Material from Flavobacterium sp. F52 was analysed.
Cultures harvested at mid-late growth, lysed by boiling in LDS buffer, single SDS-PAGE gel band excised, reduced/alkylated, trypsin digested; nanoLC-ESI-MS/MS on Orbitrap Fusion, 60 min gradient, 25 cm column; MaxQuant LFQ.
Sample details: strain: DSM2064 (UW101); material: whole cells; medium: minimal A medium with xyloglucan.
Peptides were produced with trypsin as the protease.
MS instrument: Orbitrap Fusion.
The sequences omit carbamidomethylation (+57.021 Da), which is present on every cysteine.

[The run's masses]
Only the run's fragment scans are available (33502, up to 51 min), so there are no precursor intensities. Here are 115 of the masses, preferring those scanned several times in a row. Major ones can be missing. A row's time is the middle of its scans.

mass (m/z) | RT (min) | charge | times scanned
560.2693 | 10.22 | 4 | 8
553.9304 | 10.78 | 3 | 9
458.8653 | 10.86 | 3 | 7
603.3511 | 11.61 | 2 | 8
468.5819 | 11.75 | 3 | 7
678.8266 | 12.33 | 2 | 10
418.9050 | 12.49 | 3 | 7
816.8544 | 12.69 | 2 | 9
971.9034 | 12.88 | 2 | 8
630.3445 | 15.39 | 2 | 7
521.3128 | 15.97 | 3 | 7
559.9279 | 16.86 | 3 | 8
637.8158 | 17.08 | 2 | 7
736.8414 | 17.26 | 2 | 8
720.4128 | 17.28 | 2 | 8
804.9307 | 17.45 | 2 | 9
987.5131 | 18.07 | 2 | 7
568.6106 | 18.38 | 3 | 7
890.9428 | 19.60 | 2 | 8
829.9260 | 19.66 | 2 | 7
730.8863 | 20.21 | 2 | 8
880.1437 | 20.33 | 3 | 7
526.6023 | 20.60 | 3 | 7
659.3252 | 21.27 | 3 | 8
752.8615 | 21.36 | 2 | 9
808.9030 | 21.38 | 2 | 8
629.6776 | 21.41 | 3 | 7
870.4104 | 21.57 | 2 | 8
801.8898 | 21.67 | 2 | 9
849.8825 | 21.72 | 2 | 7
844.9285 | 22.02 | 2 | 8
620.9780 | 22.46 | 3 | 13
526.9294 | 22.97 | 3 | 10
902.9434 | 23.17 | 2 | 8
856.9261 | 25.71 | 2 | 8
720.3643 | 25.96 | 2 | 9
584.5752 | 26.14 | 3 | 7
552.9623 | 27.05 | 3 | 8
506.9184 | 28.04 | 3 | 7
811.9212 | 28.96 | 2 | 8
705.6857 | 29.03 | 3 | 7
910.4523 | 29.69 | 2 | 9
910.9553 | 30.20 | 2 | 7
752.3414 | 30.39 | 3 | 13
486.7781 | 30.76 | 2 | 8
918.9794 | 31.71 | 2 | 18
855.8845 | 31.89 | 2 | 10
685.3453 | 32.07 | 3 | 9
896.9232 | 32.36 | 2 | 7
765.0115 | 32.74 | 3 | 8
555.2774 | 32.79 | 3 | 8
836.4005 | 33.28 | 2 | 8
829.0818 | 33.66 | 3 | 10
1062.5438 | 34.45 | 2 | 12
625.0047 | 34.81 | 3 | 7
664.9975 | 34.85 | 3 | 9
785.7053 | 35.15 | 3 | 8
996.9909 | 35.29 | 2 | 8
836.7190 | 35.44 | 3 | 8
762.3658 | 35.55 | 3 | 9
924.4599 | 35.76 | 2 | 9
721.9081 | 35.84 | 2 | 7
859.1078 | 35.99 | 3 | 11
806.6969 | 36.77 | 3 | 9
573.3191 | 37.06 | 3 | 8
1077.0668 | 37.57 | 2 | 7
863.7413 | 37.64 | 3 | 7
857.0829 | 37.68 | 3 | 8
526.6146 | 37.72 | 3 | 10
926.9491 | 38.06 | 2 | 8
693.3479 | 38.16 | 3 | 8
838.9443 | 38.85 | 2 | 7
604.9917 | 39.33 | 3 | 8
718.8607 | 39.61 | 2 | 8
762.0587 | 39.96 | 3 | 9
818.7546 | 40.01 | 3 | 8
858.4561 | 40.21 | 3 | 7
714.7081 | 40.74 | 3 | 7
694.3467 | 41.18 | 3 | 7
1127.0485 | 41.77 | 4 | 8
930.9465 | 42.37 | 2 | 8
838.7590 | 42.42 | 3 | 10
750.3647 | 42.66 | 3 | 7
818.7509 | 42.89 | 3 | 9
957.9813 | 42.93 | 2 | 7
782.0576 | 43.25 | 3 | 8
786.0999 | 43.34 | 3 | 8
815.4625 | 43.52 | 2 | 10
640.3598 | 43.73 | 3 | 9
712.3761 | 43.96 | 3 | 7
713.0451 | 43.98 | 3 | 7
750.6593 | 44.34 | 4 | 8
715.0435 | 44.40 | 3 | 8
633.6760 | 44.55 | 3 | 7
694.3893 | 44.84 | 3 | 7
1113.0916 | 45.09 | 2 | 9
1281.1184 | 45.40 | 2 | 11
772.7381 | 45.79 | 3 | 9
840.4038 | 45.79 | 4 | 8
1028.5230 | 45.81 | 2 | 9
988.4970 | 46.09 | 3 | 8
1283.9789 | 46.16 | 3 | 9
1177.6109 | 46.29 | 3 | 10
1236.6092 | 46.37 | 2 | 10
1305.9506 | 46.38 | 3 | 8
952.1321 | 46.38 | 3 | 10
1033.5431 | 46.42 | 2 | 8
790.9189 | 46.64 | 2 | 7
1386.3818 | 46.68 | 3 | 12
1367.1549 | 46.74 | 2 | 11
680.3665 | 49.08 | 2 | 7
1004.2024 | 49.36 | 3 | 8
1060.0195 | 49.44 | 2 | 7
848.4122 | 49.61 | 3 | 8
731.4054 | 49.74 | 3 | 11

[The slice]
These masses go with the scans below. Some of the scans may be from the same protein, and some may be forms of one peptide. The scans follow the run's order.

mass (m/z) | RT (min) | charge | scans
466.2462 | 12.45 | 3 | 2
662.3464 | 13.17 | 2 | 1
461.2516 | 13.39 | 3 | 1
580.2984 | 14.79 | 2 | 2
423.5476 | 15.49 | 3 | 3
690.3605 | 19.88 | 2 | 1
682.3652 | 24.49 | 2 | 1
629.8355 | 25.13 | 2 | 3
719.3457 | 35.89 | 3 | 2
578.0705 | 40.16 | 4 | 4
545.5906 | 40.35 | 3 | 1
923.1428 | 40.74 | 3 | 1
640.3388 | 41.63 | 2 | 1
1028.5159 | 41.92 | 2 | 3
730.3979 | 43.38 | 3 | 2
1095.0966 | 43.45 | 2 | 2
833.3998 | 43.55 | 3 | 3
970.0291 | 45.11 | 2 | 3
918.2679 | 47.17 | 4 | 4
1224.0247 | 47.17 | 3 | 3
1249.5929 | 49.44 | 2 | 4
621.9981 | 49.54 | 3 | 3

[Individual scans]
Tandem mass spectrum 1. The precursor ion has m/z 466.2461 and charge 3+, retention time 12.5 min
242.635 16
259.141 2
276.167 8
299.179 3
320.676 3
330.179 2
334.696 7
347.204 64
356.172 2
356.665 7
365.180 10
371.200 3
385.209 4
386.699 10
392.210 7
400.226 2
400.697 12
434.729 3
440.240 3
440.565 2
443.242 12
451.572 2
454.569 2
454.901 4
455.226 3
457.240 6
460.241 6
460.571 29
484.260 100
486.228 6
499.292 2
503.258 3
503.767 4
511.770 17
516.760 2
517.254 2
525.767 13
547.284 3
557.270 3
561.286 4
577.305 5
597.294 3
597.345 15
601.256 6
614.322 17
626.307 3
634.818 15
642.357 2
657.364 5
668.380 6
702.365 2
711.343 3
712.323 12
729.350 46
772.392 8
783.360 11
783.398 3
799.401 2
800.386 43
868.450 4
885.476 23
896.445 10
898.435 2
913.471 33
First choice: KDRVDDALHATR (99%)
Ions assigned:
242.635 16 y4^2
259.141 2 y2-17
276.167 8 y2
299.179 3 y5^2
320.676 3 none
330.179 2 y3-17
334.696 7 y6^2
347.204 64 y3
356.172 2 b6-18^2
356.665 7 b6-17^2
365.180 10 b6^2
371.200 3 internal-DRV
385.209 4 y10^3
386.699 10 none
392.210 7 y7^2
400.226 2 b3
400.697 12 b7^2
434.729 3 none
440.240 3 none
440.565 2 none
443.242 12 none
451.572 2 none
454.569 2 none
454.901 4 none
455.226 3 none
457.240 6 b8^2
460.241 6 p-18^3
460.571 29 p-17^3
484.260 100 y4
486.228 6 internal-DRVD
499.292 2 b4
503.258 3 none
503.767 4 none
511.770 17 none
516.760 2 b9-18^2
517.254 2 b9-17^2
525.767 13 b9^2
547.284 3 none
557.270 3 none
561.286 4 b10^2
577.305 5 y10^2
597.294 3 b5-17
597.345 15 y5
601.256 6 none
614.322 17 b5
626.307 3 y11-17^2
634.818 15 y11^2
642.357 2 none
657.364 5 none
668.380 6 y6
702.365 2 none
711.343 3 b6-18
712.323 12 b6-17
729.350 46 b6
772.392 8 a7
783.360 11 b7-17
783.398 3 y7
799.401 2 none
800.386 43 b7
868.450 4 none
885.476 23 a8
896.445 10 b8-17
898.435 2 y8
913.471 33 b8

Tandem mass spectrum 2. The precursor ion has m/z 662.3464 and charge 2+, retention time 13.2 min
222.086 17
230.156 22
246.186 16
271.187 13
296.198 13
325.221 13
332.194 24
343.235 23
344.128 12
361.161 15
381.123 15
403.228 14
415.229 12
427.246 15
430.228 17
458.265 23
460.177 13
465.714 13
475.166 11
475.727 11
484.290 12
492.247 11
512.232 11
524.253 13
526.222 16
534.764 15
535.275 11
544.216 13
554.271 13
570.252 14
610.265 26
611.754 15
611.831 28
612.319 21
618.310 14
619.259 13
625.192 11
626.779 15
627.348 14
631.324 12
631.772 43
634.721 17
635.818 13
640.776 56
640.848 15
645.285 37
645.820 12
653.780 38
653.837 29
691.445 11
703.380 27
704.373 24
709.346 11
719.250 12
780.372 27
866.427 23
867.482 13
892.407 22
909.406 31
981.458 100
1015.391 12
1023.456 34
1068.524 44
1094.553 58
First choice: TKIDYSNQQVK (99%)
Ions assigned:
222.086 17 none
230.156 22 none
246.186 16 y2
271.187 13 none
296.198 13 none
325.221 13 b3-18
332.194 24 none
343.235 23 b3
344.128 12 none
361.161 15 none
381.123 15 none
403.228 14 none
415.229 12 none
427.246 15 none
430.228 17 none
458.265 23 b4
460.177 13 none
465.714 13 none
475.166 11 none
475.727 11 b8^2
484.290 12 y4-18
492.247 11 none
512.232 11 none
524.253 13 none
526.222 16 none
534.764 15 none
535.275 11 none
544.216 13 none
554.271 13 none
570.252 14 none
610.265 26 none
611.754 15 none
611.831 28 y10^2
612.319 21 none
618.310 14 none
619.259 13 none
625.192 11 none
626.779 15 none
627.348 14 none
631.324 12 none
631.772 43 none
634.721 17 none
635.818 13 none
640.776 56 none
640.848 15 none
645.285 37 none
645.820 12 none
653.780 38 none
653.837 29 p-17^2
691.445 11 none
703.380 27 y6
704.373 24 none
709.346 11 none
719.250 12 none
780.372 27 none
866.427 23 y7
867.482 13 none
892.407 22 none
909.406 31 none
981.458 100 y8
1015.391 12 none
1023.456 34 none
1068.524 44 none
1094.553 58 y9

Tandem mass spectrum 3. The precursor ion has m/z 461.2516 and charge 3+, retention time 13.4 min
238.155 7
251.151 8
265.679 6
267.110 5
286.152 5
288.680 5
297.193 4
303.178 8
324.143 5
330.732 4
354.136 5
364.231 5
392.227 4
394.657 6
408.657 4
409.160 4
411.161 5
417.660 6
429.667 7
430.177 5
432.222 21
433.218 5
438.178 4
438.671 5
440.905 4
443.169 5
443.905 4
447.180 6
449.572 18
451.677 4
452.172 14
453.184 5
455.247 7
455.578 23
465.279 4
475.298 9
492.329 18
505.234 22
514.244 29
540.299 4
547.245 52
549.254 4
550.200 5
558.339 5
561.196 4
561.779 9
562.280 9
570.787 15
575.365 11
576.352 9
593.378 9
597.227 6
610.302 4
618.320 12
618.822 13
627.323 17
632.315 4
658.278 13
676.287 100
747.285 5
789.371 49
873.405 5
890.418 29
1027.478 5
First choice: KIIHTLEDEQR (99%)
Ions assigned:
238.155 7 b4-17^2
251.151 8 internal-IH
265.679 6 none
267.110 5 none
286.152 5 y2-17
288.680 5 b5-17^2
297.193 4 b5^2
303.178 8 y2
324.143 5 none
330.732 4 none
354.136 5 none
364.231 5 internal-IIH
392.227 4 none
394.657 6 none
408.657 4 none
409.160 4 none
411.161 5 none
417.660 6 none
429.667 7 none
430.177 5 none
432.222 21 y3
433.218 5 none
438.178 4 none
438.671 5 none
440.905 4 none
443.169 5 none
443.905 4 none
447.180 6 none
449.572 18 none
451.677 4 none
452.172 14 none
453.184 5 none
455.247 7 p-18^3
455.578 23 p-17^3
465.279 4 internal-IIHT
475.298 9 b4-17
492.329 18 b4
505.234 22 y8-18^2
514.244 29 y8^2
540.299 4 b9^2
547.245 52 y4
549.254 4 none
550.200 5 none
558.339 5 none
561.196 4 none
561.779 9 y9-18^2
562.280 9 y9-17^2
570.787 15 y9^2
575.365 11 b5-18
576.352 9 b5-17
593.378 9 b5
597.227 6 none
610.302 4 none
618.320 12 y10-18^2
618.822 13 y10-17^2
627.323 17 y10^2
632.315 4 none
658.278 13 y5-18
676.287 100 y5
747.285 5 none
789.371 49 y6
873.405 5 y7-17
890.418 29 y7
1027.478 5 y8

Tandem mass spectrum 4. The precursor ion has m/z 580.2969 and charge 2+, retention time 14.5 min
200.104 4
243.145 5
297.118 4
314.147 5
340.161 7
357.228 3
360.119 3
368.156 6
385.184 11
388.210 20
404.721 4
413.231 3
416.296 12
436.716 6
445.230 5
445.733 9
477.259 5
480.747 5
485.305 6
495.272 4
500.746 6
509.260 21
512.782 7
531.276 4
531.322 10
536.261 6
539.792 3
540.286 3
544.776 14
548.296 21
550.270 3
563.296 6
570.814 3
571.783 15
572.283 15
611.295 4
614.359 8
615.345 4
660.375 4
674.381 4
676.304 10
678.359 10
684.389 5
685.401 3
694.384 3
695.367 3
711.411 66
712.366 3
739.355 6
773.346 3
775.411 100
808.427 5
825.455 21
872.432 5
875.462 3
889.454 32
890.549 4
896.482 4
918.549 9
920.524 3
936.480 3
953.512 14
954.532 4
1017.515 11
First choice: AAGANPM(ox)DLKR (99%)
Ions assigned:
200.104 4 b3
243.145 5 none
297.118 4 none
314.147 5 internal-AGAN
340.161 7 internal-GANP
357.228 3 none
360.119 3 internal-PM(ox)D
368.156 6 b5-17
385.184 11 b5
388.210 20 y6^2
404.721 4 none
413.231 3 y7-64^2
416.296 12 y3
436.716 6 y7-17^2
445.230 5 y7^2
445.733 9 none
477.259 5 y9-64^2
480.747 5 y8^2
485.305 6 none
495.272 4 none
500.746 6 y9-17^2
509.260 21 y9^2
512.782 7 y10-64^2
531.276 4 none
531.322 10 y4
536.261 6 y10-17^2
539.792 3 none
540.286 3 none
544.776 14 y10^2
548.296 21 p-64^2
550.270 3 none
563.296 6 none
570.814 3 none
571.783 15 p-17^2
572.283 15 p-17^2 13C
611.295 4 none
614.359 8 y5-64
615.345 4 none
660.375 4 none
674.381 4 none
676.304 10 none
678.359 10 y5
684.389 5 none
685.401 3 none
694.384 3 none
695.367 3 none
711.411 66 y6-64
712.366 3 none
739.355 6 none
773.346 3 none
775.411 100 y6
808.427 5 none
825.455 21 y7-64
872.432 5 y7-17
875.462 3 none
889.454 32 y7
890.549 4 none
896.482 4 none
918.549 9 none
920.524 3 none
936.480 3 none
953.512 14 y9-64
954.532 4 none
1017.515 11 y9

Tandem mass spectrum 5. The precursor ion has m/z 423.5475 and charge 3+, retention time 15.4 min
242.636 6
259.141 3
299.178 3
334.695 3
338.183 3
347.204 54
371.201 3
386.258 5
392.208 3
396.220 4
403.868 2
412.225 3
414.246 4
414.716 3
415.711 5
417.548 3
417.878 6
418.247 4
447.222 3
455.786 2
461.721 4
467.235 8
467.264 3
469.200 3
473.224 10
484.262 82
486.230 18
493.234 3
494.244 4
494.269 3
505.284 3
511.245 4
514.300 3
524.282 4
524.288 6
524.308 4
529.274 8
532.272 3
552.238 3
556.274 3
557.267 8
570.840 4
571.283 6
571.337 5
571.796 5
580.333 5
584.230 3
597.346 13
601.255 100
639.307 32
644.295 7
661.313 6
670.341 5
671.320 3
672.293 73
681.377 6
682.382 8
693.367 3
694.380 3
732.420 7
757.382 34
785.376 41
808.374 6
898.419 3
Against scan 1, the neutral mass is about 128.10 Da lighter. The peaks in common include scan 1's y3, y4, y4^2, y5, y5^2, y6^2 and y7^2. Moved by the same mass: scan 1's b4 to 371.20 (b3 here), b5 to 486.23 (b4 here), b6 to 601.26 (b5 here), b7 to 672.29 (b6 here), b8 to 785.38 (b7 here).
First choice: DRVDDALHATR (99%)
Ions assigned:
242.636 6 y4^2
259.141 3 y2-17
299.178 3 y5^2
334.695 3 y6^2
338.183 3 none
347.204 54 y3
371.201 3 b3
386.258 5 none
392.208 3 y7^2
396.220 4 none
403.868 2 none
412.225 3 none
414.246 4 none
414.716 3 none
415.711 5 none
417.548 3 p-18^3
417.878 6 p-17^3
418.247 4 none
447.222 3 none
455.786 2 none
461.721 4 b8^2
467.235 8 y4-17
467.264 3 none
469.200 3 b4-17
473.224 10 none
484.262 82 y4
486.230 18 b4
493.234 3 none
494.244 4 none
494.269 3 none
505.284 3 none
511.245 4 none
514.300 3 none
524.282 4 none
524.288 6 none
524.308 4 none
529.274 8 none
532.272 3 none
552.238 3 none
556.274 3 none
557.267 8 none
570.840 4 none
571.283 6 none
571.337 5 none
571.796 5 none
580.333 5 none
584.230 3 b5-17
597.346 13 y5
601.255 100 b5
639.307 32 none
644.295 7 a6
661.313 6 none
670.341 5 none
671.320 3 none
672.293 73 b6
681.377 6 none
682.382 8 none
693.367 3 none
694.380 3 none
732.420 7 none
757.382 34 a7
785.376 41 b7
808.374 6 none
898.419 3 none

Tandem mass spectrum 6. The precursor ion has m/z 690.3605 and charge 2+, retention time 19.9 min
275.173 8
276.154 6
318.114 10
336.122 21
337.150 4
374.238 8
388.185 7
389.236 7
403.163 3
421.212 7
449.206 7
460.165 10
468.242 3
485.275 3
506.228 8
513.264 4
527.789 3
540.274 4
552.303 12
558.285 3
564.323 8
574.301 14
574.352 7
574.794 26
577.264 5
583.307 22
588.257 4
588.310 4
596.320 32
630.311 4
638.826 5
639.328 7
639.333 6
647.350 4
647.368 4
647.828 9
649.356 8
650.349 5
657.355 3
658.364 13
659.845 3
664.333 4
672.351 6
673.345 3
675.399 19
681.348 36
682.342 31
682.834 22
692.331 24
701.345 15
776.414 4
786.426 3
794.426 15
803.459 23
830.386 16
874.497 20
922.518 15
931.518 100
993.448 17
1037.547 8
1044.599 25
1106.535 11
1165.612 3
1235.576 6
First choice: STM(ox)IGAQTSIVQK (50%) or STM(ox)IGAQTSLVQK (50%)
These differ only by I and L, which have the same mass.
Ions assigned for the first candidate:
275.173 8 y2
276.154 6 none
318.114 10 b3-18
336.122 21 b3
337.150 4 none
374.238 8 y3
388.185 7 none
389.236 7 none
403.163 3 none
421.212 7 a4
449.206 7 b4
460.165 10 none
468.242 3 none
485.275 3 none
506.228 8 b5
513.264 4 b6-64
527.789 3 none
540.274 4 none
552.303 12 none
558.285 3 none
564.323 8 y11-64^2
574.301 14 none
574.352 7 y5
574.794 26 none
577.264 5 b6
583.307 22 none
588.257 4 none
588.310 4 none
596.320 32 y11^2
630.311 4 none
638.826 5 none
639.328 7 none
639.333 6 none
647.350 4 none
647.368 4 none
647.828 9 none
649.356 8 none
650.349 5 none
657.355 3 none
658.364 13 p-64^2
659.845 3 none
664.333 4 none
672.351 6 none
673.345 3 none
675.399 19 y6
681.348 36 p-18^2
682.342 31 none
682.834 22 none
692.331 24 none
701.345 15 none
776.414 4 none
786.426 3 y7-17
794.426 15 none
803.459 23 y7
830.386 16 none
874.497 20 y8
922.518 15 none
931.518 100 y9
993.448 17 none
1037.547 8 none
1044.599 25 y10
1106.535 11 none
1165.612 3 none
1235.576 6 none
Probable second peptide in the scan: SEQDKIEYLEK/2 at m/z 691.34, with y2 276.15, y3 389.24, b4 460.17, y4 552.30, b5 588.26, b6 701.35, y6 794.43, b7 830.39, y7 922.52, b8 993.45, y8 1037.55, b9 1106.54, y9 1165.61, b10 1235.58

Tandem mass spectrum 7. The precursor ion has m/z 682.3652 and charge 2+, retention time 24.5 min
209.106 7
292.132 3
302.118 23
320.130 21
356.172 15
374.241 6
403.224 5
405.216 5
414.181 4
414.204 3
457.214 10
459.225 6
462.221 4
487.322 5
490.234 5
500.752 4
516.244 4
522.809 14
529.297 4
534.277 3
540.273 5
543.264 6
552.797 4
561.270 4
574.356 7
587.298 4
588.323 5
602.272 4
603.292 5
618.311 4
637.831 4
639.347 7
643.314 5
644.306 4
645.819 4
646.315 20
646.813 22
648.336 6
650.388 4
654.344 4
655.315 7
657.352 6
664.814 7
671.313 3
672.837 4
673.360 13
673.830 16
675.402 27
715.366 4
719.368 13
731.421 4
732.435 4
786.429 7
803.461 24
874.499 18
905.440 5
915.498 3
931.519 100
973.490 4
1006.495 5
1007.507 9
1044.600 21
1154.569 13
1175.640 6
First choice: STMIGAQTSIVQK (50%) or STMIGAQTSLVQK (50%)
These differ only by I and L, which have the same mass.
Ions assigned for the first candidate:
209.106 7 none
292.132 3 a3
302.118 23 b3-18
320.130 21 b3
356.172 15 none
374.241 6 y3
403.224 5 none
405.216 5 none
414.181 4 none
414.204 3 none
457.214 10 none
459.225 6 none
462.221 4 none
487.322 5 y4
490.234 5 b5
500.752 4 none
516.244 4 none
522.809 14 y10^2
529.297 4 none
534.277 3 none
540.273 5 none
543.264 6 b6-18
552.797 4 none
561.270 4 b6
574.356 7 y5
587.298 4 none
588.323 5 y11^2
602.272 4 none
603.292 5 none
618.311 4 none
637.831 4 none
639.347 7 none
643.314 5 none
644.306 4 none
645.819 4 none
646.315 20 none
646.813 22 none
648.336 6 none
650.388 4 none
654.344 4 none
655.315 7 none
657.352 6 none
664.814 7 none
671.313 3 b7-18
672.837 4 none
673.360 13 p-18^2
673.830 16 none
675.402 27 y6
715.366 4 none
719.368 13 none
731.421 4 none
732.435 4 none
786.429 7 y7-17
803.461 24 y7
874.499 18 y8
905.440 5 none
915.498 3 none
931.519 100 y9
973.490 4 none
1006.495 5 none
1007.507 9 none
1044.600 21 y10
1154.569 13 none
1175.640 6 y11

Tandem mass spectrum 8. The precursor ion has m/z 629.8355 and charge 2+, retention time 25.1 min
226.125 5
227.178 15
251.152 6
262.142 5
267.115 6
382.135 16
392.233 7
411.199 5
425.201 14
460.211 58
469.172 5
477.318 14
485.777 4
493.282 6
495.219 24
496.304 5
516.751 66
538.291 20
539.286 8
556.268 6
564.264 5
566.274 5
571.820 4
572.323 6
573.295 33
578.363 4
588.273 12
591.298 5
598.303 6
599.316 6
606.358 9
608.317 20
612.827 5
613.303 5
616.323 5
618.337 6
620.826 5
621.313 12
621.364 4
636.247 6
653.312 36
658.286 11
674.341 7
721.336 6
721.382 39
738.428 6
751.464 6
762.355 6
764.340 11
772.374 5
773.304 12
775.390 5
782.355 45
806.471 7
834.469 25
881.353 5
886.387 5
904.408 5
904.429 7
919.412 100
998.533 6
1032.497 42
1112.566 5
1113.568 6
First choice: LLIHEDIYDK (85%) or LIIHEDIYDK (15%)
These differ only by I and L, which have the same mass.
Ions assigned for the first candidate:
226.125 5 none
227.178 15 b2
251.152 6 internal-IH
262.142 5 y2
267.115 6 none
382.135 16 internal-HED
392.233 7 none
411.199 5 none
425.201 14 y3
460.211 58 y7^2
469.172 5 none
477.318 14 b4
485.777 4 none
493.282 6 none
495.219 24 internal-IHED
496.304 5 none
516.751 66 y8^2
538.291 20 y4
539.286 8 none
556.268 6 none
564.264 5 none
566.274 5 none
571.820 4 none
572.323 6 none
573.295 33 y9^2
578.363 4 a5
588.273 12 none
591.298 5 none
598.303 6 none
599.316 6 none
606.358 9 b5
608.317 20 none
612.827 5 none
613.303 5 none
616.323 5 none
618.337 6 none
620.826 5 p-18^2
621.313 12 p-17^2
621.364 4 none
636.247 6 none
653.312 36 y5
658.286 11 none
674.341 7 none
721.336 6 none
721.382 39 b6
738.428 6 none
751.464 6 none
762.355 6 none
764.340 11 y6-18
772.374 5 none
773.304 12 none
775.390 5 none
782.355 45 y6
806.471 7 a7
834.469 25 b7
881.353 5 none
886.387 5 none
904.408 5 none
904.429 7 none
919.412 100 y7
998.533 6 none
1032.497 42 y8
1112.566 5 b9
1113.568 6 none

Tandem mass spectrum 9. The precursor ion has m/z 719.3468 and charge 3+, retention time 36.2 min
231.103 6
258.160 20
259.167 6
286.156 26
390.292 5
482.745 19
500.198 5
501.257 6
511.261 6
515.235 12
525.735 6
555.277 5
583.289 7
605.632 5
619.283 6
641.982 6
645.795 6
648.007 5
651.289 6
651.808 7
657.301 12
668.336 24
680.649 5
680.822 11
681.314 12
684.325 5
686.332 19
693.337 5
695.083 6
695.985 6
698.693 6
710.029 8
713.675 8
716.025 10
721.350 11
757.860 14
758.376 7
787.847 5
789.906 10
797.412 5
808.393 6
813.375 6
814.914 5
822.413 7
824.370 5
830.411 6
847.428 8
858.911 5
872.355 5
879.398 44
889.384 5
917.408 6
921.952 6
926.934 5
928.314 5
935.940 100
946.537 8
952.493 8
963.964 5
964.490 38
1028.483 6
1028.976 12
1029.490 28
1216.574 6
First choice: VWIN(deam)QYHSYPAGAPFGGYK (70%) or VWINQ(deam)YHSYPAGAPFGGYK (20%)
The site of the modification is ambiguous.
Ions assigned for the first candidate:
231.103 6 none
258.160 20 a2
259.167 6 none
286.156 26 b2
390.292 5 none
482.745 19 y10^2
500.198 5 none
501.257 6 none
511.261 6 none
515.235 12 b8^2
525.735 6 none
555.277 5 none
583.289 7 none
605.632 5 none
619.283 6 none
641.982 6 none
645.795 6 none
648.007 5 none
651.289 6 none
651.808 7 none
657.301 12 none
668.336 24 y6
680.649 5 none
680.822 11 b11^2
681.314 12 none
684.325 5 none
686.332 19 none
693.337 5 none
695.083 6 none
695.985 6 none
698.693 6 none
710.029 8 none
713.675 8 p-17^3
716.025 10 none
721.350 11 none
757.860 14 y14^2
758.376 7 none
787.847 5 none
789.906 10 none
797.412 5 none
808.393 6 none
813.375 6 y15-17^2
814.914 5 none
822.413 7 none
824.370 5 none
830.411 6 none
847.428 8 none
858.911 5 none
872.355 5 none
879.398 44 y16^2
889.384 5 none
917.408 6 none
921.952 6 none
926.934 5 y17-18^2
928.314 5 none
935.940 100 y17^2
946.537 8 none
952.493 8 none
963.964 5 none
964.490 38 y10
1028.483 6 none
1028.976 12 y18^2
1029.490 28 b8
1216.574 6 none

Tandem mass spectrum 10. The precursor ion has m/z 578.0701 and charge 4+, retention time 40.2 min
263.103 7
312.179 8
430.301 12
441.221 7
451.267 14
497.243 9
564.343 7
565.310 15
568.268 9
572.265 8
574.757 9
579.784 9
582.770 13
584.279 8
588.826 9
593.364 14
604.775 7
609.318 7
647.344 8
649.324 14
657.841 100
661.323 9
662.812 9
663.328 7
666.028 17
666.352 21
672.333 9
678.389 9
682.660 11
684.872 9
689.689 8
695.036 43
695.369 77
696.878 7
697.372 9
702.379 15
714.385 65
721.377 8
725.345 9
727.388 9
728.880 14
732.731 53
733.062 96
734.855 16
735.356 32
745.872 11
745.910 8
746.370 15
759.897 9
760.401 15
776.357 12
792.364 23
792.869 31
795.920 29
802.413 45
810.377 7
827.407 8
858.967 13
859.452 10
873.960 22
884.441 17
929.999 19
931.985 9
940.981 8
First choice: ILSHINLDVQHGEFIYIIGK (99%)
Ions assigned:
263.103 7 none
312.179 8 none
430.301 12 y4
441.221 7 none
451.267 14 b4
497.243 9 none
564.343 7 b5
565.310 15 none
568.268 9 none
572.265 8 none
574.757 9 none
579.784 9 none
582.770 13 none
584.279 8 none
588.826 9 y10^2
593.364 14 y5
604.775 7 none
609.318 7 none
647.344 8 none
649.324 14 none
657.841 100 none
661.323 9 none
662.812 9 none
663.328 7 none
666.028 17 y17^3
666.352 21 none
672.333 9 none
678.389 9 b6
682.660 11 none
684.872 9 none
689.689 8 none
695.036 43 y18^3
695.369 77 y18^3 13C
696.878 7 none
697.372 9 none
702.379 15 y12^2
714.385 65 none
721.377 8 none
725.345 9 none
727.388 9 none
728.880 14 b13^2
732.731 53 y19^3
733.062 96 y19^3 13C
734.855 16 none
735.356 32 none
745.872 11 none
745.910 8 none
746.370 15 none
759.897 9 y13^2
760.401 15 y13^2 13C
776.357 12 none
792.364 23 none
792.869 31 none
795.920 29 none
802.413 45 b14^2
810.377 7 none
827.407 8 none
858.967 13 b15^2
859.452 10 none
873.960 22 none
884.441 17 none
929.999 19 y16^2
931.985 9 b16-17^2
940.981 8 none

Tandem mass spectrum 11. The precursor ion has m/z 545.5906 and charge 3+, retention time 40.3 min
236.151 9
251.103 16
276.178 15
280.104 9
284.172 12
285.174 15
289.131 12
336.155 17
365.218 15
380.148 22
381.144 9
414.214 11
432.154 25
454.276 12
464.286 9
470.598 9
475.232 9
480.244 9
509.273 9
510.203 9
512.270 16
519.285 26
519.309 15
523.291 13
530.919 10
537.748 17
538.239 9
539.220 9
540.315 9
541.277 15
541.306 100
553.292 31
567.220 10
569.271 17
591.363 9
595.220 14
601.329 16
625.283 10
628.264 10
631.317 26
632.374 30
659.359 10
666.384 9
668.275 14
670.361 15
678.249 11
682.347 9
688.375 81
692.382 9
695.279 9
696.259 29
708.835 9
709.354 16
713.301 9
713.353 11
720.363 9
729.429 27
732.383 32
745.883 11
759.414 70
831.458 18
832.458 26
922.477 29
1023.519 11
First choice: WFDYTYAFSGLHK (99%)
Ions assigned:
236.151 9 none
251.103 16 none
276.178 15 none
280.104 9 none
284.172 12 y2
285.174 15 none
289.131 12 none
336.155 17 internal-TYA
365.218 15 none
380.148 22 internal-DYT
381.144 9 none
414.214 11 none
432.154 25 none
454.276 12 y4
464.286 9 none
470.598 9 none
475.232 9 none
480.244 9 none
509.273 9 none
510.203 9 none
512.270 16 y9^2
519.285 26 none
519.309 15 none
523.291 13 y5-18
530.919 10 none
537.748 17 none
538.239 9 none
539.220 9 none
540.315 9 none
541.277 15 none
541.306 100 y5
553.292 31 none
567.220 10 none
569.271 17 none
591.363 9 none
595.220 14 none
601.329 16 none
625.283 10 none
628.264 10 none
631.317 26 none
632.374 30 none
659.359 10 none
666.384 9 none
668.275 14 none
670.361 15 y6-18
678.249 11 none
682.347 9 none
688.375 81 y6
692.382 9 none
695.279 9 b5-18
696.259 29 none
708.835 9 none
709.354 16 none
713.301 9 b5
713.353 11 none
720.363 9 none
729.429 27 none
732.383 32 none
745.883 11 none
759.414 70 y7
831.458 18 none
832.458 26 none
922.477 29 y8
1023.519 11 y9

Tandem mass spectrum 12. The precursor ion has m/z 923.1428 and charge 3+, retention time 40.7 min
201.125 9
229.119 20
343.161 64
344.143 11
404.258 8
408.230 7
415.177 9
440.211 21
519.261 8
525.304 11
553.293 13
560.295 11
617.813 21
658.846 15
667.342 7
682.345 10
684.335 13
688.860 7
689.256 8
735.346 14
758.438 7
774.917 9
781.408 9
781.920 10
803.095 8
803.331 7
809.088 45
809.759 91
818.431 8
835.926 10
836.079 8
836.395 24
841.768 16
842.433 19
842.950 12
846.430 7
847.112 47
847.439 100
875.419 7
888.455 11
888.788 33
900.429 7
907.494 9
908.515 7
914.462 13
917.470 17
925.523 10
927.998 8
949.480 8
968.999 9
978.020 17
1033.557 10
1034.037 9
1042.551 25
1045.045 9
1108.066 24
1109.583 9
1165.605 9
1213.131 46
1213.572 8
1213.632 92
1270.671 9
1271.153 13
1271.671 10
First choice: DINPLMETGIHGIAVSGIITESDEKK (99%)
Ions assigned:
201.125 9 a2
229.119 20 b2
343.161 64 b3
344.143 11 none
404.258 8 y3
408.230 7 none
415.177 9 none
440.211 21 b4
519.261 8 none
525.304 11 a5
553.293 13 b5
560.295 11 y10^2
617.813 21 none
658.846 15 none
667.342 7 none
682.345 10 none
684.335 13 b6
688.860 7 y13^2
689.256 8 none
735.346 14 y6
758.438 7 none
774.917 9 none
781.408 9 b15^2
781.920 10 none
803.095 8 none
803.331 7 none
809.088 45 y23^3
809.759 91 none
818.431 8 none
835.926 10 none
836.079 8 none
836.395 24 y7
841.768 16 none
842.433 19 y16^2
842.950 12 none
846.430 7 none
847.112 47 none
847.439 100 none
875.419 7 none
888.455 11 none
888.788 33 none
900.429 7 none
907.494 9 none
908.515 7 none
914.462 13 none
917.470 17 p-17^3
925.523 10 none
927.998 8 none
949.480 8 y8
968.999 9 y19-18^2
978.020 17 y19^2
1033.557 10 y20-18^2
1034.037 9 y20-17^2
1042.551 25 y20^2
1045.045 9 none
1108.066 24 y21^2
1109.583 9 none
1165.605 9 none
1213.131 46 y23^2
1213.572 8 none
1213.632 92 y23^2 13C
1270.671 9 none
1271.153 13 none
1271.671 10 none

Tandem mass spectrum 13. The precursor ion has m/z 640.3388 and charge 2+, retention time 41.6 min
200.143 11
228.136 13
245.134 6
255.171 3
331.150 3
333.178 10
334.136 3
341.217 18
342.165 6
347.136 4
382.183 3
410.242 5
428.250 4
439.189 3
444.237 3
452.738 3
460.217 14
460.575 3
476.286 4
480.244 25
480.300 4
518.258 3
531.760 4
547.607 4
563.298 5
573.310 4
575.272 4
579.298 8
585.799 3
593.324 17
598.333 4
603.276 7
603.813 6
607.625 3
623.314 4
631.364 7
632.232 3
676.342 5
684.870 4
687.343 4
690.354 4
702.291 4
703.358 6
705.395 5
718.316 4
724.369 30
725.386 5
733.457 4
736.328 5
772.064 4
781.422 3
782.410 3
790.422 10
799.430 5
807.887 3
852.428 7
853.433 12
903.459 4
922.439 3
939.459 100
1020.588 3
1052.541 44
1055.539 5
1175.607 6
First choice: NLISQMIFEGK (99%)
Ions assigned:
200.143 11 none
228.136 13 b2
245.134 6 none
255.171 3 none
331.150 3 none
333.178 10 y3
334.136 3 none
341.217 18 b3
342.165 6 none
347.136 4 internal-SQM
382.183 3 none
410.242 5 b4-18
428.250 4 b4
439.189 3 none
444.237 3 none
452.738 3 none
460.217 14 none
460.575 3 none
476.286 4 none
480.244 25 y4
480.300 4 none
518.258 3 y9-17^2
531.760 4 none
547.607 4 none
563.298 5 none
573.310 4 none
575.272 4 none
579.298 8 none
585.799 3 none
593.324 17 y5
598.333 4 none
603.276 7 none
603.813 6 none
607.625 3 none
623.314 4 none
631.364 7 none
632.232 3 none
676.342 5 none
684.870 4 none
687.343 4 b6
690.354 4 none
702.291 4 none
703.358 6 none
705.395 5 none
718.316 4 none
724.369 30 y6
725.386 5 none
733.457 4 none
736.328 5 none
772.064 4 none
781.422 3 none
782.410 3 none
790.422 10 none
799.430 5 none
807.887 3 none
852.428 7 y7
853.433 12 none
903.459 4 none
922.439 3 y8-17
939.459 100 y8
1020.588 3 none
1052.541 44 y9
1055.539 5 none
1175.607 6 none

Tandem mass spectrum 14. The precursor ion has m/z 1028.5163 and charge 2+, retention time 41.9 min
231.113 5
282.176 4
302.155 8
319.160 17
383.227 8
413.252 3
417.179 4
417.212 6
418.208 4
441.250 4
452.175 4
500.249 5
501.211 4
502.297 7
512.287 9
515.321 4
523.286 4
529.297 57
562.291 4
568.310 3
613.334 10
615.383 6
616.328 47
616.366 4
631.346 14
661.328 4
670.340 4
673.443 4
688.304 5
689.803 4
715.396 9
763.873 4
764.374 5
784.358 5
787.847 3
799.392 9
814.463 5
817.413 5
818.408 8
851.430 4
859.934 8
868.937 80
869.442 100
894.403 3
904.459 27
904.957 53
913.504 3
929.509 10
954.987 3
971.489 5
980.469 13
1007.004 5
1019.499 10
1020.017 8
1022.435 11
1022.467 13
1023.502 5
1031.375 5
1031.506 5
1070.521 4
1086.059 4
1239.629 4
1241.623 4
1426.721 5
First choice: FTAPITGEYFDVVSPIDGK (99%)
Ions assigned:
231.113 5 b2-18
282.176 4 none
302.155 8 none
319.160 17 y3
383.227 8 internal-TAPI
413.252 3 none
417.179 4 none
417.212 6 b4
418.208 4 none
441.250 4 none
452.175 4 none
500.249 5 none
501.211 4 none
502.297 7 none
512.287 9 b5-18
515.321 4 none
523.286 4 none
529.297 57 y5
562.291 4 none
568.310 3 none
613.334 10 b6-18
615.383 6 none
616.328 47 y6
616.366 4 none
631.346 14 b6
661.328 4 none
670.340 4 none
673.443 4 none
688.304 5 none
689.803 4 none
715.396 9 y7
763.873 4 y14^2
764.374 5 y14^2 13C
784.358 5 none
787.847 3 none
799.392 9 b8-18
814.463 5 y8
817.413 5 b8
818.408 8 none
851.430 4 none
859.934 8 y16-18^2
868.937 80 y16^2
869.442 100 y16^2 13C
894.403 3 none
904.459 27 y17^2
904.957 53 y17^2 13C
913.504 3 none
929.509 10 none
954.987 3 y18^2
971.489 5 none
980.469 13 b9
1007.004 5 none
1019.499 10 p-18^2
1020.017 8 p-17^2
1022.435 11 none
1022.467 13 none
1023.502 5 none
1031.375 5 none
1031.506 5 none
1070.521 4 none
1086.059 4 none
1239.629 4 y11
1241.623 4 none
1426.721 5 none

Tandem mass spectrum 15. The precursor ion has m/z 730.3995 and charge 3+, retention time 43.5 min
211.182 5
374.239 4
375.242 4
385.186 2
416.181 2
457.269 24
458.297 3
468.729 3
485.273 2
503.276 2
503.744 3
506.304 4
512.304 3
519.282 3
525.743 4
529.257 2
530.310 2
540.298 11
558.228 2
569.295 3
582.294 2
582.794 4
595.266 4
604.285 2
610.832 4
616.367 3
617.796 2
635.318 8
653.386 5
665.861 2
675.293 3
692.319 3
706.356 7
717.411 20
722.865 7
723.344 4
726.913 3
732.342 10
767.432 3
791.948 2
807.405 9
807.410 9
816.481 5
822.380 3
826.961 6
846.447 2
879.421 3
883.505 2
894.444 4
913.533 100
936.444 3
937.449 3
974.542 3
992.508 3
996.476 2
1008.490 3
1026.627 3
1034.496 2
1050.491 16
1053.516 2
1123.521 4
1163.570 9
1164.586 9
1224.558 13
First choice: LVMQYATENIIPVTLELGGK (99%)
Ions assigned:
211.182 5 none
374.239 4 y4
375.242 4 none
385.186 2 none
416.181 2 none
457.269 24 y9^2
458.297 3 none
468.729 3 none
485.273 2 y5-18
503.276 2 y5
503.744 3 none
506.304 4 none
512.304 3 none
519.282 3 none
525.743 4 none
529.257 2 none
530.310 2 none
540.298 11 internal-PVTLE
558.228 2 none
569.295 3 none
582.294 2 none
582.794 4 none
595.266 4 none
604.285 2 none
610.832 4 none
616.367 3 y6
617.796 2 none
635.318 8 b5
653.386 5 internal-PVTLEL
665.861 2 none
675.293 3 none
692.319 3 none
706.356 7 b6
717.411 20 y7
722.865 7 none
723.344 4 none
726.913 3 none
732.342 10 none
767.432 3 none
791.948 2 none
807.405 9 b7
807.410 9 none
816.481 5 y8
822.380 3 none
826.961 6 none
846.447 2 none
879.421 3 none
883.505 2 none
894.444 4 none
913.533 100 y9
936.444 3 b8
937.449 3 none
974.542 3 none
992.508 3 none
996.476 2 none
1008.490 3 none
1026.627 3 y10
1034.496 2 none
1050.491 16 b9
1053.516 2 none
1123.521 4 none
1163.570 9 b10
1164.586 9 none
1224.558 13 none

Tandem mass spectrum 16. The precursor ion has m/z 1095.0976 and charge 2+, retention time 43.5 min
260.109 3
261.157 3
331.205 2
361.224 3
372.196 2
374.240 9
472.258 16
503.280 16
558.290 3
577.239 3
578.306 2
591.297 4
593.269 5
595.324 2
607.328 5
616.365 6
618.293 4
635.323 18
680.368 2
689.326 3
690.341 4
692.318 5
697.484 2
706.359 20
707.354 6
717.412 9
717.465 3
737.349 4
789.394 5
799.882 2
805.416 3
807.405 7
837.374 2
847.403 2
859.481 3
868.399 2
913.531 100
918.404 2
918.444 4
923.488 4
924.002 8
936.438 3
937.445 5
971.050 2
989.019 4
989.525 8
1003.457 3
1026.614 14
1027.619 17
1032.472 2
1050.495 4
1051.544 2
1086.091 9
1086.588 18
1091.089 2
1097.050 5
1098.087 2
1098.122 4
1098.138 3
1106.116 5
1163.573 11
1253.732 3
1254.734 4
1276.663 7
The same neutral mass as scan 15, in a different charge state and at about the same time. Shared peaks include that scan's b9, b10, y4, y5, y6, y7, y9 and y10.
First choice: LVMQYATENIIPVTLELGGK (99%)
Ions assigned:
260.109 3 none
261.157 3 y3
331.205 2 none
361.224 3 none
372.196 2 none
374.240 9 y4
472.258 16 b4
503.280 16 y5
558.290 3 none
577.239 3 none
578.306 2 none
591.297 4 none
593.269 5 none
595.324 2 none
607.328 5 a5
616.365 6 y6
618.293 4 b5-17
635.323 18 b5
680.368 2 none
689.326 3 b6-17
690.341 4 none
692.318 5 none
697.484 2 none
706.359 20 b6
707.354 6 none
717.412 9 y7
717.465 3 none
737.349 4 none
789.394 5 b7-18
799.882 2 none
805.416 3 none
807.405 7 b7
837.374 2 none
847.403 2 none
859.481 3 y16^2
868.399 2 none
913.531 100 y9
918.404 2 none
918.444 4 b8-18
923.488 4 y17^2
924.002 8 none
936.438 3 b8
937.445 5 none
971.050 2 none
989.019 4 y18^2
989.525 8 y18^2 13C
1003.457 3 none
1026.614 14 y10
1027.619 17 y10 13C
1032.472 2 b9-18
1050.495 4 b9
1051.544 2 none
1086.091 9 p-18^2
1086.588 18 p-17^2
1091.089 2 none
1097.050 5 none
1098.087 2 none
1098.122 4 none
1098.138 3 none
1106.116 5 none
1163.573 11 b10
1253.732 3 y12
1254.734 4 y12 13C
1276.663 7 b11

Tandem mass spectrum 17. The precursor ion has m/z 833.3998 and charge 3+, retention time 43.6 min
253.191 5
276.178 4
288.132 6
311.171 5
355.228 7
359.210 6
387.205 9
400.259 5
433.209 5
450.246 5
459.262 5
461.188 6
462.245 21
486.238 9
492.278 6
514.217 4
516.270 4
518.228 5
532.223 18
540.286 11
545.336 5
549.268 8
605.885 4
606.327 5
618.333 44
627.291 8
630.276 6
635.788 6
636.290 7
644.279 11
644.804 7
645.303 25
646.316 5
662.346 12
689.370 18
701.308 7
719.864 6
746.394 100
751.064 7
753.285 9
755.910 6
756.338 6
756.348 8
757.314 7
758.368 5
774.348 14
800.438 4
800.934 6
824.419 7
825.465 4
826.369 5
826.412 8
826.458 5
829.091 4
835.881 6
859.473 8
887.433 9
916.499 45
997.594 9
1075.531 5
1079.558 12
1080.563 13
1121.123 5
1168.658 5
First choice: TTEEAIEIANDTMYGLGAGVWTR (99%)
Ions assigned:
253.191 5 none
276.178 4 none
288.132 6 internal-WT
311.171 5 none
355.228 7 none
359.210 6 none
387.205 9 none
400.259 5 none
433.209 5 none
450.246 5 none
459.262 5 none
461.188 6 b4
462.245 21 y3
486.238 9 none
492.278 6 none
514.217 4 b5-18
516.270 4 none
518.228 5 none
532.223 18 b5
540.286 11 y10^2
545.336 5 none
549.268 8 none
605.885 4 none
606.327 5 none
618.333 44 y5
627.291 8 b6-18
630.276 6 none
635.788 6 none
636.290 7 none
644.279 11 none
644.804 7 none
645.303 25 b6
646.316 5 none
662.346 12 none
689.370 18 y6
701.308 7 none
719.864 6 none
746.394 100 y7
751.064 7 none
753.285 9 none
755.910 6 none
756.338 6 b7-18
756.348 8 none
757.314 7 none
758.368 5 none
774.348 14 b7
800.438 4 none
800.934 6 none
824.419 7 none
825.465 4 none
826.369 5 none
826.412 8 none
826.458 5 none
829.091 4 none
835.881 6 none
859.473 8 y8
887.433 9 b8
916.499 45 y9
997.594 9 none
1075.531 5 none
1079.558 12 y10
1080.563 13 y10 13C
1121.123 5 none
1168.658 5 none

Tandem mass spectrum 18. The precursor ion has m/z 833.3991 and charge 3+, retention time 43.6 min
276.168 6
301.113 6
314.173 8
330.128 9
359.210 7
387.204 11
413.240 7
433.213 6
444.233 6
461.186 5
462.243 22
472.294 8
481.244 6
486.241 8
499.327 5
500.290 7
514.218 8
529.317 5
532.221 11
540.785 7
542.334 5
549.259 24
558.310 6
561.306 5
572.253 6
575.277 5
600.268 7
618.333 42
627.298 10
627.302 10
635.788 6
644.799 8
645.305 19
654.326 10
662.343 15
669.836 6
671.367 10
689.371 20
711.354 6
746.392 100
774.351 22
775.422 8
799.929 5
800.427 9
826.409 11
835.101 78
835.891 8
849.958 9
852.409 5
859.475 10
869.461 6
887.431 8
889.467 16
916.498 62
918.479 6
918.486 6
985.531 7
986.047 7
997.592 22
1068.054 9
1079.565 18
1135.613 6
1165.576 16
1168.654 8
Same precursor as scan 17 and at about the same time. Recurring here: that scan's b8, y3, y5, y6, y7, y8, y9 and y10.
First choice: TTEEAIEIANDTMYGLGAGVWTR (99%)
Ions assigned:
276.168 6 y2
301.113 6 internal-AND
314.173 8 internal-EAI
330.128 9 internal-EEA
359.210 7 none
387.204 11 internal-VWT
413.240 7 none
433.213 6 none
444.233 6 y3-18
461.186 5 b4
462.243 22 y3
472.294 8 none
481.244 6 none
486.241 8 none
499.327 5 none
500.290 7 none
514.218 8 b5-18
529.317 5 none
532.221 11 b5
540.785 7 none
542.334 5 none
549.259 24 none
558.310 6 none
561.306 5 y4
572.253 6 none
575.277 5 none
600.268 7 none
618.333 42 y5
627.298 10 b6-18
627.302 10 none
635.788 6 none
644.799 8 none
645.305 19 b6
654.326 10 none
662.343 15 none
669.836 6 none
671.367 10 y6-18
689.371 20 y6
711.354 6 none
746.392 100 y7
774.351 22 b7
775.422 8 none
799.929 5 none
800.427 9 none
826.409 11 none
835.101 78 none
835.891 8 none
849.958 9 none
852.409 5 none
859.475 10 y8
869.461 6 none
887.431 8 b8
889.467 16 none
916.498 62 y9
918.479 6 none
918.486 6 none
985.531 7 none
986.047 7 none
997.592 22 none
1068.054 9 none
1079.565 18 y10
1135.613 6 none
1165.576 16 none
1168.654 8 none

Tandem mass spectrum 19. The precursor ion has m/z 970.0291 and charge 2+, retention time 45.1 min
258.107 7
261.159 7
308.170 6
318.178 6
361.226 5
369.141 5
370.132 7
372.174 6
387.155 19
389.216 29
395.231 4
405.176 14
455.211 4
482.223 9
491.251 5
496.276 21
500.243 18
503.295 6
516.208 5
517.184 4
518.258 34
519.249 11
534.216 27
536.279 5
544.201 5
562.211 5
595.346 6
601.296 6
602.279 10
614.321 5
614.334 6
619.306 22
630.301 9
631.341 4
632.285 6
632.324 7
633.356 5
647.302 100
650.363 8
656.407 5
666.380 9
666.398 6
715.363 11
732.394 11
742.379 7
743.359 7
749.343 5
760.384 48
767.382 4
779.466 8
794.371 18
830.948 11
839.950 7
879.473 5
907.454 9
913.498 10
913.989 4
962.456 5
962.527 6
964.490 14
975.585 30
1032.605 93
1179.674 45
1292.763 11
First choice: IFQEEIFGPVLAVTTFK (99%)
Ions assigned:
258.107 7 internal-QE
261.159 7 b2
308.170 6 none
318.178 6 internal-IFG
361.226 5 a3
369.141 5 none
370.132 7 none
372.174 6 internal-EEI
387.155 19 none
389.216 29 b3
395.231 4 y3
405.176 14 internal-FQE
455.211 4 none
482.223 9 none
491.251 5 none
496.276 21 y4
500.243 18 b4-18
503.295 6 none
516.208 5 none
517.184 4 none
518.258 34 b4
519.249 11 none
534.216 27 internal-FQEE
536.279 5 none
544.201 5 none
562.211 5 none
595.346 6 y5
601.296 6 none
602.279 10 none
614.321 5 none
614.334 6 none
619.306 22 a5
630.301 9 none
631.341 4 none
632.285 6 none
632.324 7 none
633.356 5 none
647.302 100 b5
650.363 8 none
656.407 5 none
666.380 9 y6
666.398 6 none
715.363 11 none
732.394 11 a6
742.379 7 b6-18
743.359 7 b6-17
749.343 5 none
760.384 48 b6
767.382 4 none
779.466 8 y7
794.371 18 none
830.948 11 y15-18^2
839.950 7 y15^2
879.473 5 none
907.454 9 b7
913.498 10 y16^2
913.989 4 none
962.456 5 none
962.527 6 none
964.490 14 none
975.585 30 y9
1032.605 93 y10
1179.674 45 y11
1292.763 11 y12

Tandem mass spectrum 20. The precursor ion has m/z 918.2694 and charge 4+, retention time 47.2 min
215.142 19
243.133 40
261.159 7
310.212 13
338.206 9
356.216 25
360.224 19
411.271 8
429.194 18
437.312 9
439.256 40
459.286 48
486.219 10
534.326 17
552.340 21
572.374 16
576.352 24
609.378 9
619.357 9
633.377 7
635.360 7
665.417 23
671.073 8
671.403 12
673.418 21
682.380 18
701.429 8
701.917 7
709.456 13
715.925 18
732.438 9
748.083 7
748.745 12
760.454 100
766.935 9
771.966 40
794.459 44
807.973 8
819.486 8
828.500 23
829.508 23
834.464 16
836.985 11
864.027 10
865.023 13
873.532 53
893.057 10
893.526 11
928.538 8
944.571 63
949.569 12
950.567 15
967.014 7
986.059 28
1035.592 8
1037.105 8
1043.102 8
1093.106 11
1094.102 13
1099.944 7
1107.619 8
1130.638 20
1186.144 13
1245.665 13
First choice: ELLPVLEPVAQSGKPLLIIAEDVDGEALSTLVVNK (90%)
Ions assigned:
215.142 19 a2
243.133 40 b2
261.159 7 y2
310.212 13 internal-LPV
338.206 9 b3-18
356.216 25 b3
360.224 19 y3
411.271 8 none
429.194 18 internal-IAED
437.312 9 internal-PLLI
439.256 40 internal-PVLE
459.286 48 y4
486.219 10 none
534.326 17 b5-18
552.340 21 b5
572.374 16 y5
576.352 24 none
609.378 9 none
619.357 9 none
633.377 7 none
635.360 7 none
665.417 23 b6
671.073 8 none
671.403 12 none
673.418 21 y6
682.380 18 none
701.429 8 none
701.917 7 none
709.456 13 none
715.925 18 none
732.438 9 none
748.083 7 none
748.745 12 none
760.454 100 y7
766.935 9 none
771.966 40 none
794.459 44 b7
807.973 8 none
819.486 8 none
828.500 23 none
829.508 23 none
834.464 16 none
836.985 11 none
864.027 10 none
865.023 13 none
873.532 53 y8
893.057 10 none
893.526 11 none
928.538 8 none
944.571 63 y9
949.569 12 b18^2
950.567 15 none
967.014 7 none
986.059 28 none
1035.592 8 none
1037.105 8 none
1043.102 8 none
1093.106 11 none
1094.102 13 none
1099.944 7 none
1107.619 8 none
1130.638 20 y11
1186.144 13 none
1245.665 13 y12

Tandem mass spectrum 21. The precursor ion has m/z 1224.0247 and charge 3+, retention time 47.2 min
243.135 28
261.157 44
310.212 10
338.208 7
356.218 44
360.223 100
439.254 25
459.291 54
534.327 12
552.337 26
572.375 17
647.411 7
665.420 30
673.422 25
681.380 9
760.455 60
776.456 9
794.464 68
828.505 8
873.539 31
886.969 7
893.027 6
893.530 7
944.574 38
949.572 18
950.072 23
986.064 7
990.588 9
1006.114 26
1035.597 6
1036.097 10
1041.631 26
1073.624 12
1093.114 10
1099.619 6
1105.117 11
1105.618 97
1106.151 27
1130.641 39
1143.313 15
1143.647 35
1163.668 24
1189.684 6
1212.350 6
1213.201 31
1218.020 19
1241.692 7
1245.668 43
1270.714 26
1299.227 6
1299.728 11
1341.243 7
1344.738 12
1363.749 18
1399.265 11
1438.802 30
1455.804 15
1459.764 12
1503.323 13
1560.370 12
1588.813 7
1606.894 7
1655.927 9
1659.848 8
Same neutral mass as scan 20, in a different charge state and at about the same time. The peaks in common include that scan's y4, y5, y6, y7, y8, y9, y11 and y12.
First choice: ELLPVLEPVAQSGKPLLIIAEDVDGEALSTLVVNK (99%)
Ions assigned:
243.135 28 b2
261.157 44 y2
310.212 10 internal-LPV
338.208 7 b3-18
356.218 44 b3
360.223 100 y3
439.254 25 internal-PVLE
459.291 54 y4
534.327 12 b5-18
552.337 26 b5
572.375 17 y5
647.411 7 b6-18
665.420 30 b6
673.422 25 y6
681.380 9 none
760.455 60 y7
776.456 9 b7-18
794.464 68 b7
828.505 8 none
873.539 31 y8
886.969 7 y17^2
893.027 6 b17^2
893.530 7 b17^2 13C
944.574 38 y9
949.572 18 b18^2
950.072 23 b18^2 13C
986.064 7 none
990.588 9 b9
1006.114 26 b19^2
1035.597 6 none
1036.097 10 none
1041.631 26 b20^2
1073.624 12 y10
1093.114 10 none
1099.619 6 none
1105.117 11 y21^2
1105.618 97 y32^3
1106.151 27 b21^2
1130.641 39 y11
1143.313 15 y33^3
1143.647 35 y33^3 13C
1163.668 24 b22^2
1189.684 6 b11
1212.350 6 none
1213.201 31 b23^2
1218.020 19 p-18^3
1241.692 7 none
1245.668 43 y12
1270.714 26 b24^2
1299.227 6 b25^2
1299.728 11 b25^2 13C
1341.243 7 none
1344.738 12 y13
1363.749 18 b26^2
1399.265 11 b27^2
1438.802 30 y28^2
1455.804 15 b28^2
1459.764 12 y14
1503.323 13 y29^2
1560.370 12 none
1588.813 7 y15
1606.894 7 none
1655.927 9 b32^2
1659.848 8 y16

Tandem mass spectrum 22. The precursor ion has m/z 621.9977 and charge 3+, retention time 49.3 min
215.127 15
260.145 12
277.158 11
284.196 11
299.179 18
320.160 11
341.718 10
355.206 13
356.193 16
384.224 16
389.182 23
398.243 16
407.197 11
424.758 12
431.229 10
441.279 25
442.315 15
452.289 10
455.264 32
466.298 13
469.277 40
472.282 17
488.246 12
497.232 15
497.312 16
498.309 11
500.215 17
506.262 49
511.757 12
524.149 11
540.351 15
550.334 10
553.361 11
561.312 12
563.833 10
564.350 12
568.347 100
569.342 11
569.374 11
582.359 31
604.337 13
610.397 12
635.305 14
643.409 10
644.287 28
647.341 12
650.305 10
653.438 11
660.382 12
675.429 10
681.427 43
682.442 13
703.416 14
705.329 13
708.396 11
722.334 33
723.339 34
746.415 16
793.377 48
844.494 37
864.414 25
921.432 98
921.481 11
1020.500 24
First choice: LAGGVAVLYVGAASEVEMK (99%)
Ions assigned:
215.127 15 none
260.145 12 y2-18
277.158 11 none
284.196 11 internal-AVL
299.179 18 none
320.160 11 internal-YVG
341.718 10 none
355.206 13 none
356.193 16 none
384.224 16 none
389.182 23 y3-18
398.243 16 b5
407.197 11 y3
424.758 12 none
431.229 10 none
441.279 25 a6
442.315 15 none
452.289 10 none
455.264 32 none
466.298 13 none
469.277 40 b6
472.282 17 none
488.246 12 y4-18
497.232 15 none
497.312 16 none
498.309 11 none
500.215 17 none
506.262 49 y4
511.757 12 none
524.149 11 none
540.351 15 a7
550.334 10 b7-18
553.361 11 none
561.312 12 none
563.833 10 none
564.350 12 none
568.347 100 b7
569.342 11 none
569.374 11 none
582.359 31 none
604.337 13 none
610.397 12 none
635.305 14 y5
643.409 10 none
644.287 28 none
647.341 12 none
650.305 10 none
653.438 11 a8
660.382 12 none
675.429 10 none
681.427 43 b8
682.442 13 none
703.416 14 none
705.329 13 none
708.396 11 none
722.334 33 y6
723.339 34 none
746.415 16 none
793.377 48 y7
844.494 37 b9
864.414 25 y8
921.432 98 y9
921.481 11 none
1020.500 24 y10

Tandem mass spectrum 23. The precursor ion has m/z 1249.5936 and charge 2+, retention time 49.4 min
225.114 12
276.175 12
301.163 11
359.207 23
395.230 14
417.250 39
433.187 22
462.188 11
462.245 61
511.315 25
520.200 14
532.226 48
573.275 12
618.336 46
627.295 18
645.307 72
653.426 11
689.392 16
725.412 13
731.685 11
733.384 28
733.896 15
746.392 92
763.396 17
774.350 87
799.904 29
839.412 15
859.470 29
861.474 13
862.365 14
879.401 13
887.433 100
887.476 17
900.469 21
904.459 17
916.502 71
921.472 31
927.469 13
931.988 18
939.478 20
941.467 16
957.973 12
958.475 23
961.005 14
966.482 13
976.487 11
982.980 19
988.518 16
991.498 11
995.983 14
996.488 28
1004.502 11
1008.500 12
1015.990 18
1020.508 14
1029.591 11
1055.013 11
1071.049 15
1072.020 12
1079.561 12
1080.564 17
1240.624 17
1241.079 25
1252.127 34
Same neutral mass as scan 18, in a different charge state, but 6 min later. The peaks in common include scan 18's b7, b8, y3, y5, y7, y8, y9 and y10.
First choice: TTEEAIEIANDTMYGLGAGVWTR (99%)
Ions assigned:
225.114 12 none
276.175 12 none
301.163 11 none
359.207 23 none
395.230 14 none
417.250 39 none
433.187 22 none
462.188 11 none
462.245 61 y3
511.315 25 none
520.200 14 none
532.226 48 b5
573.275 12 none
618.336 46 y5
627.295 18 b6-18
645.307 72 b6
653.426 11 none
689.392 16 none
725.412 13 none
731.685 11 none
733.384 28 none
733.896 15 none
746.392 92 y7
763.396 17 none
774.350 87 b7
799.904 29 none
839.412 15 none
859.470 29 y8
861.474 13 none
862.365 14 none
879.401 13 none
887.433 100 b8
887.476 17 none
900.469 21 none
904.459 17 none
916.502 71 y9
921.472 31 none
927.469 13 none
931.988 18 none
939.478 20 none
941.467 16 none
957.973 12 none
958.475 23 b9
961.005 14 none
966.482 13 none
976.487 11 none
982.980 19 none
988.518 16 none
991.498 11 none
995.983 14 none
996.488 28 none
1004.502 11 none
1008.500 12 none
1015.990 18 none
1020.508 14 none
1029.591 11 none
1055.013 11 none
1071.049 15 none
1072.020 12 none
1079.561 12 y10
1080.564 17 none
1240.624 17 none
1241.079 25 p-17^2
1252.127 34 none

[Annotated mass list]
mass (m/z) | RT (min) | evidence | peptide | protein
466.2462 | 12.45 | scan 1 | KDRVDDALHATR | groEL
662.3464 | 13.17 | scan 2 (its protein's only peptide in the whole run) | TKIDYSNQQVK | Outer membrane efflux protein (A0AAC9D2A0) (rests on one peptide)
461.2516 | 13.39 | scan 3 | KIIHTLEDEQR | ftsZ
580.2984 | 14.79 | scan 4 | AAGANPM(ox)DLKR | groEL
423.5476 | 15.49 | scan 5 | DRVDDALHATR | groEL
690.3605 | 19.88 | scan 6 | STM(ox)IGAQTSIVQK (I or L uncertain) | acoD
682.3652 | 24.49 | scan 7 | STMIGAQTSIVQK (I or L uncertain) | acoD
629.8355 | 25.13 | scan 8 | LLIHEDIYDK | acoD
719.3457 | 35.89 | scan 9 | VWIN(deam)QYHSYPAGAPFGGYK (site uncertain) | acoD
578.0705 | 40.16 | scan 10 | ILSHINLDVQHGEFIYIIGK | -
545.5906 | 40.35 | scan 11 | WFDYTYAFSGLHK | -
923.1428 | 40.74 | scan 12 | DINPLMETGIHGIAVSGIITESDEKK | -
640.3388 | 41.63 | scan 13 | NLISQMIFEGK | -
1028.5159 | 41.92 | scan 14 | FTAPITGEYFDVVSPIDGK | acoD
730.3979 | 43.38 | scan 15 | LVMQYATENIIPVTLELGGK | acoD
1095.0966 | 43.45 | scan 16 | LVMQYATENIIPVTLELGGK | acoD
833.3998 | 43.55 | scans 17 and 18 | TTEEAIEIANDTMYGLGAGVWTR | acoD
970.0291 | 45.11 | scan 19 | IFQEEIFGPVLAVTTFK | acoD
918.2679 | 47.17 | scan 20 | ELLPVLEPVAQSGKPLLIIAEDVDGEALSTLVVNK | groEL
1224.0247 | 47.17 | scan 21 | ELLPVLEPVAQSGKPLLIIAEDVDGEALSTLVVNK | groEL
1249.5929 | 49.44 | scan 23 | TTEEAIEIANDTMYGLGAGVWTR | acoD
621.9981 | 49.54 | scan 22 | LAGGVAVLYVGAASEVEMK | groEL

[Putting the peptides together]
- Scans 1, 4, 5, 20, 21 and 22: 5 peptides of Chaperonin GroEL (groEL, A0A444W1C7, Flavobacterium anhuiense). These scans cover residues 107-117, 232-266, 372-390 and 393-404 of its 543 residues.
- Scans 6, 7, 8, 9, 14, 15, 16, 17, 18, 19 and 23: 7 peptides of Acetaldehyde dehydrogenase 2 (acoD, A0AAC9D3D5, Flavobacterium anhuiense). These scans cover residues 45-63, 265-284, 325-334, 355-367, 416-455 and 472-490 of its 524 residues.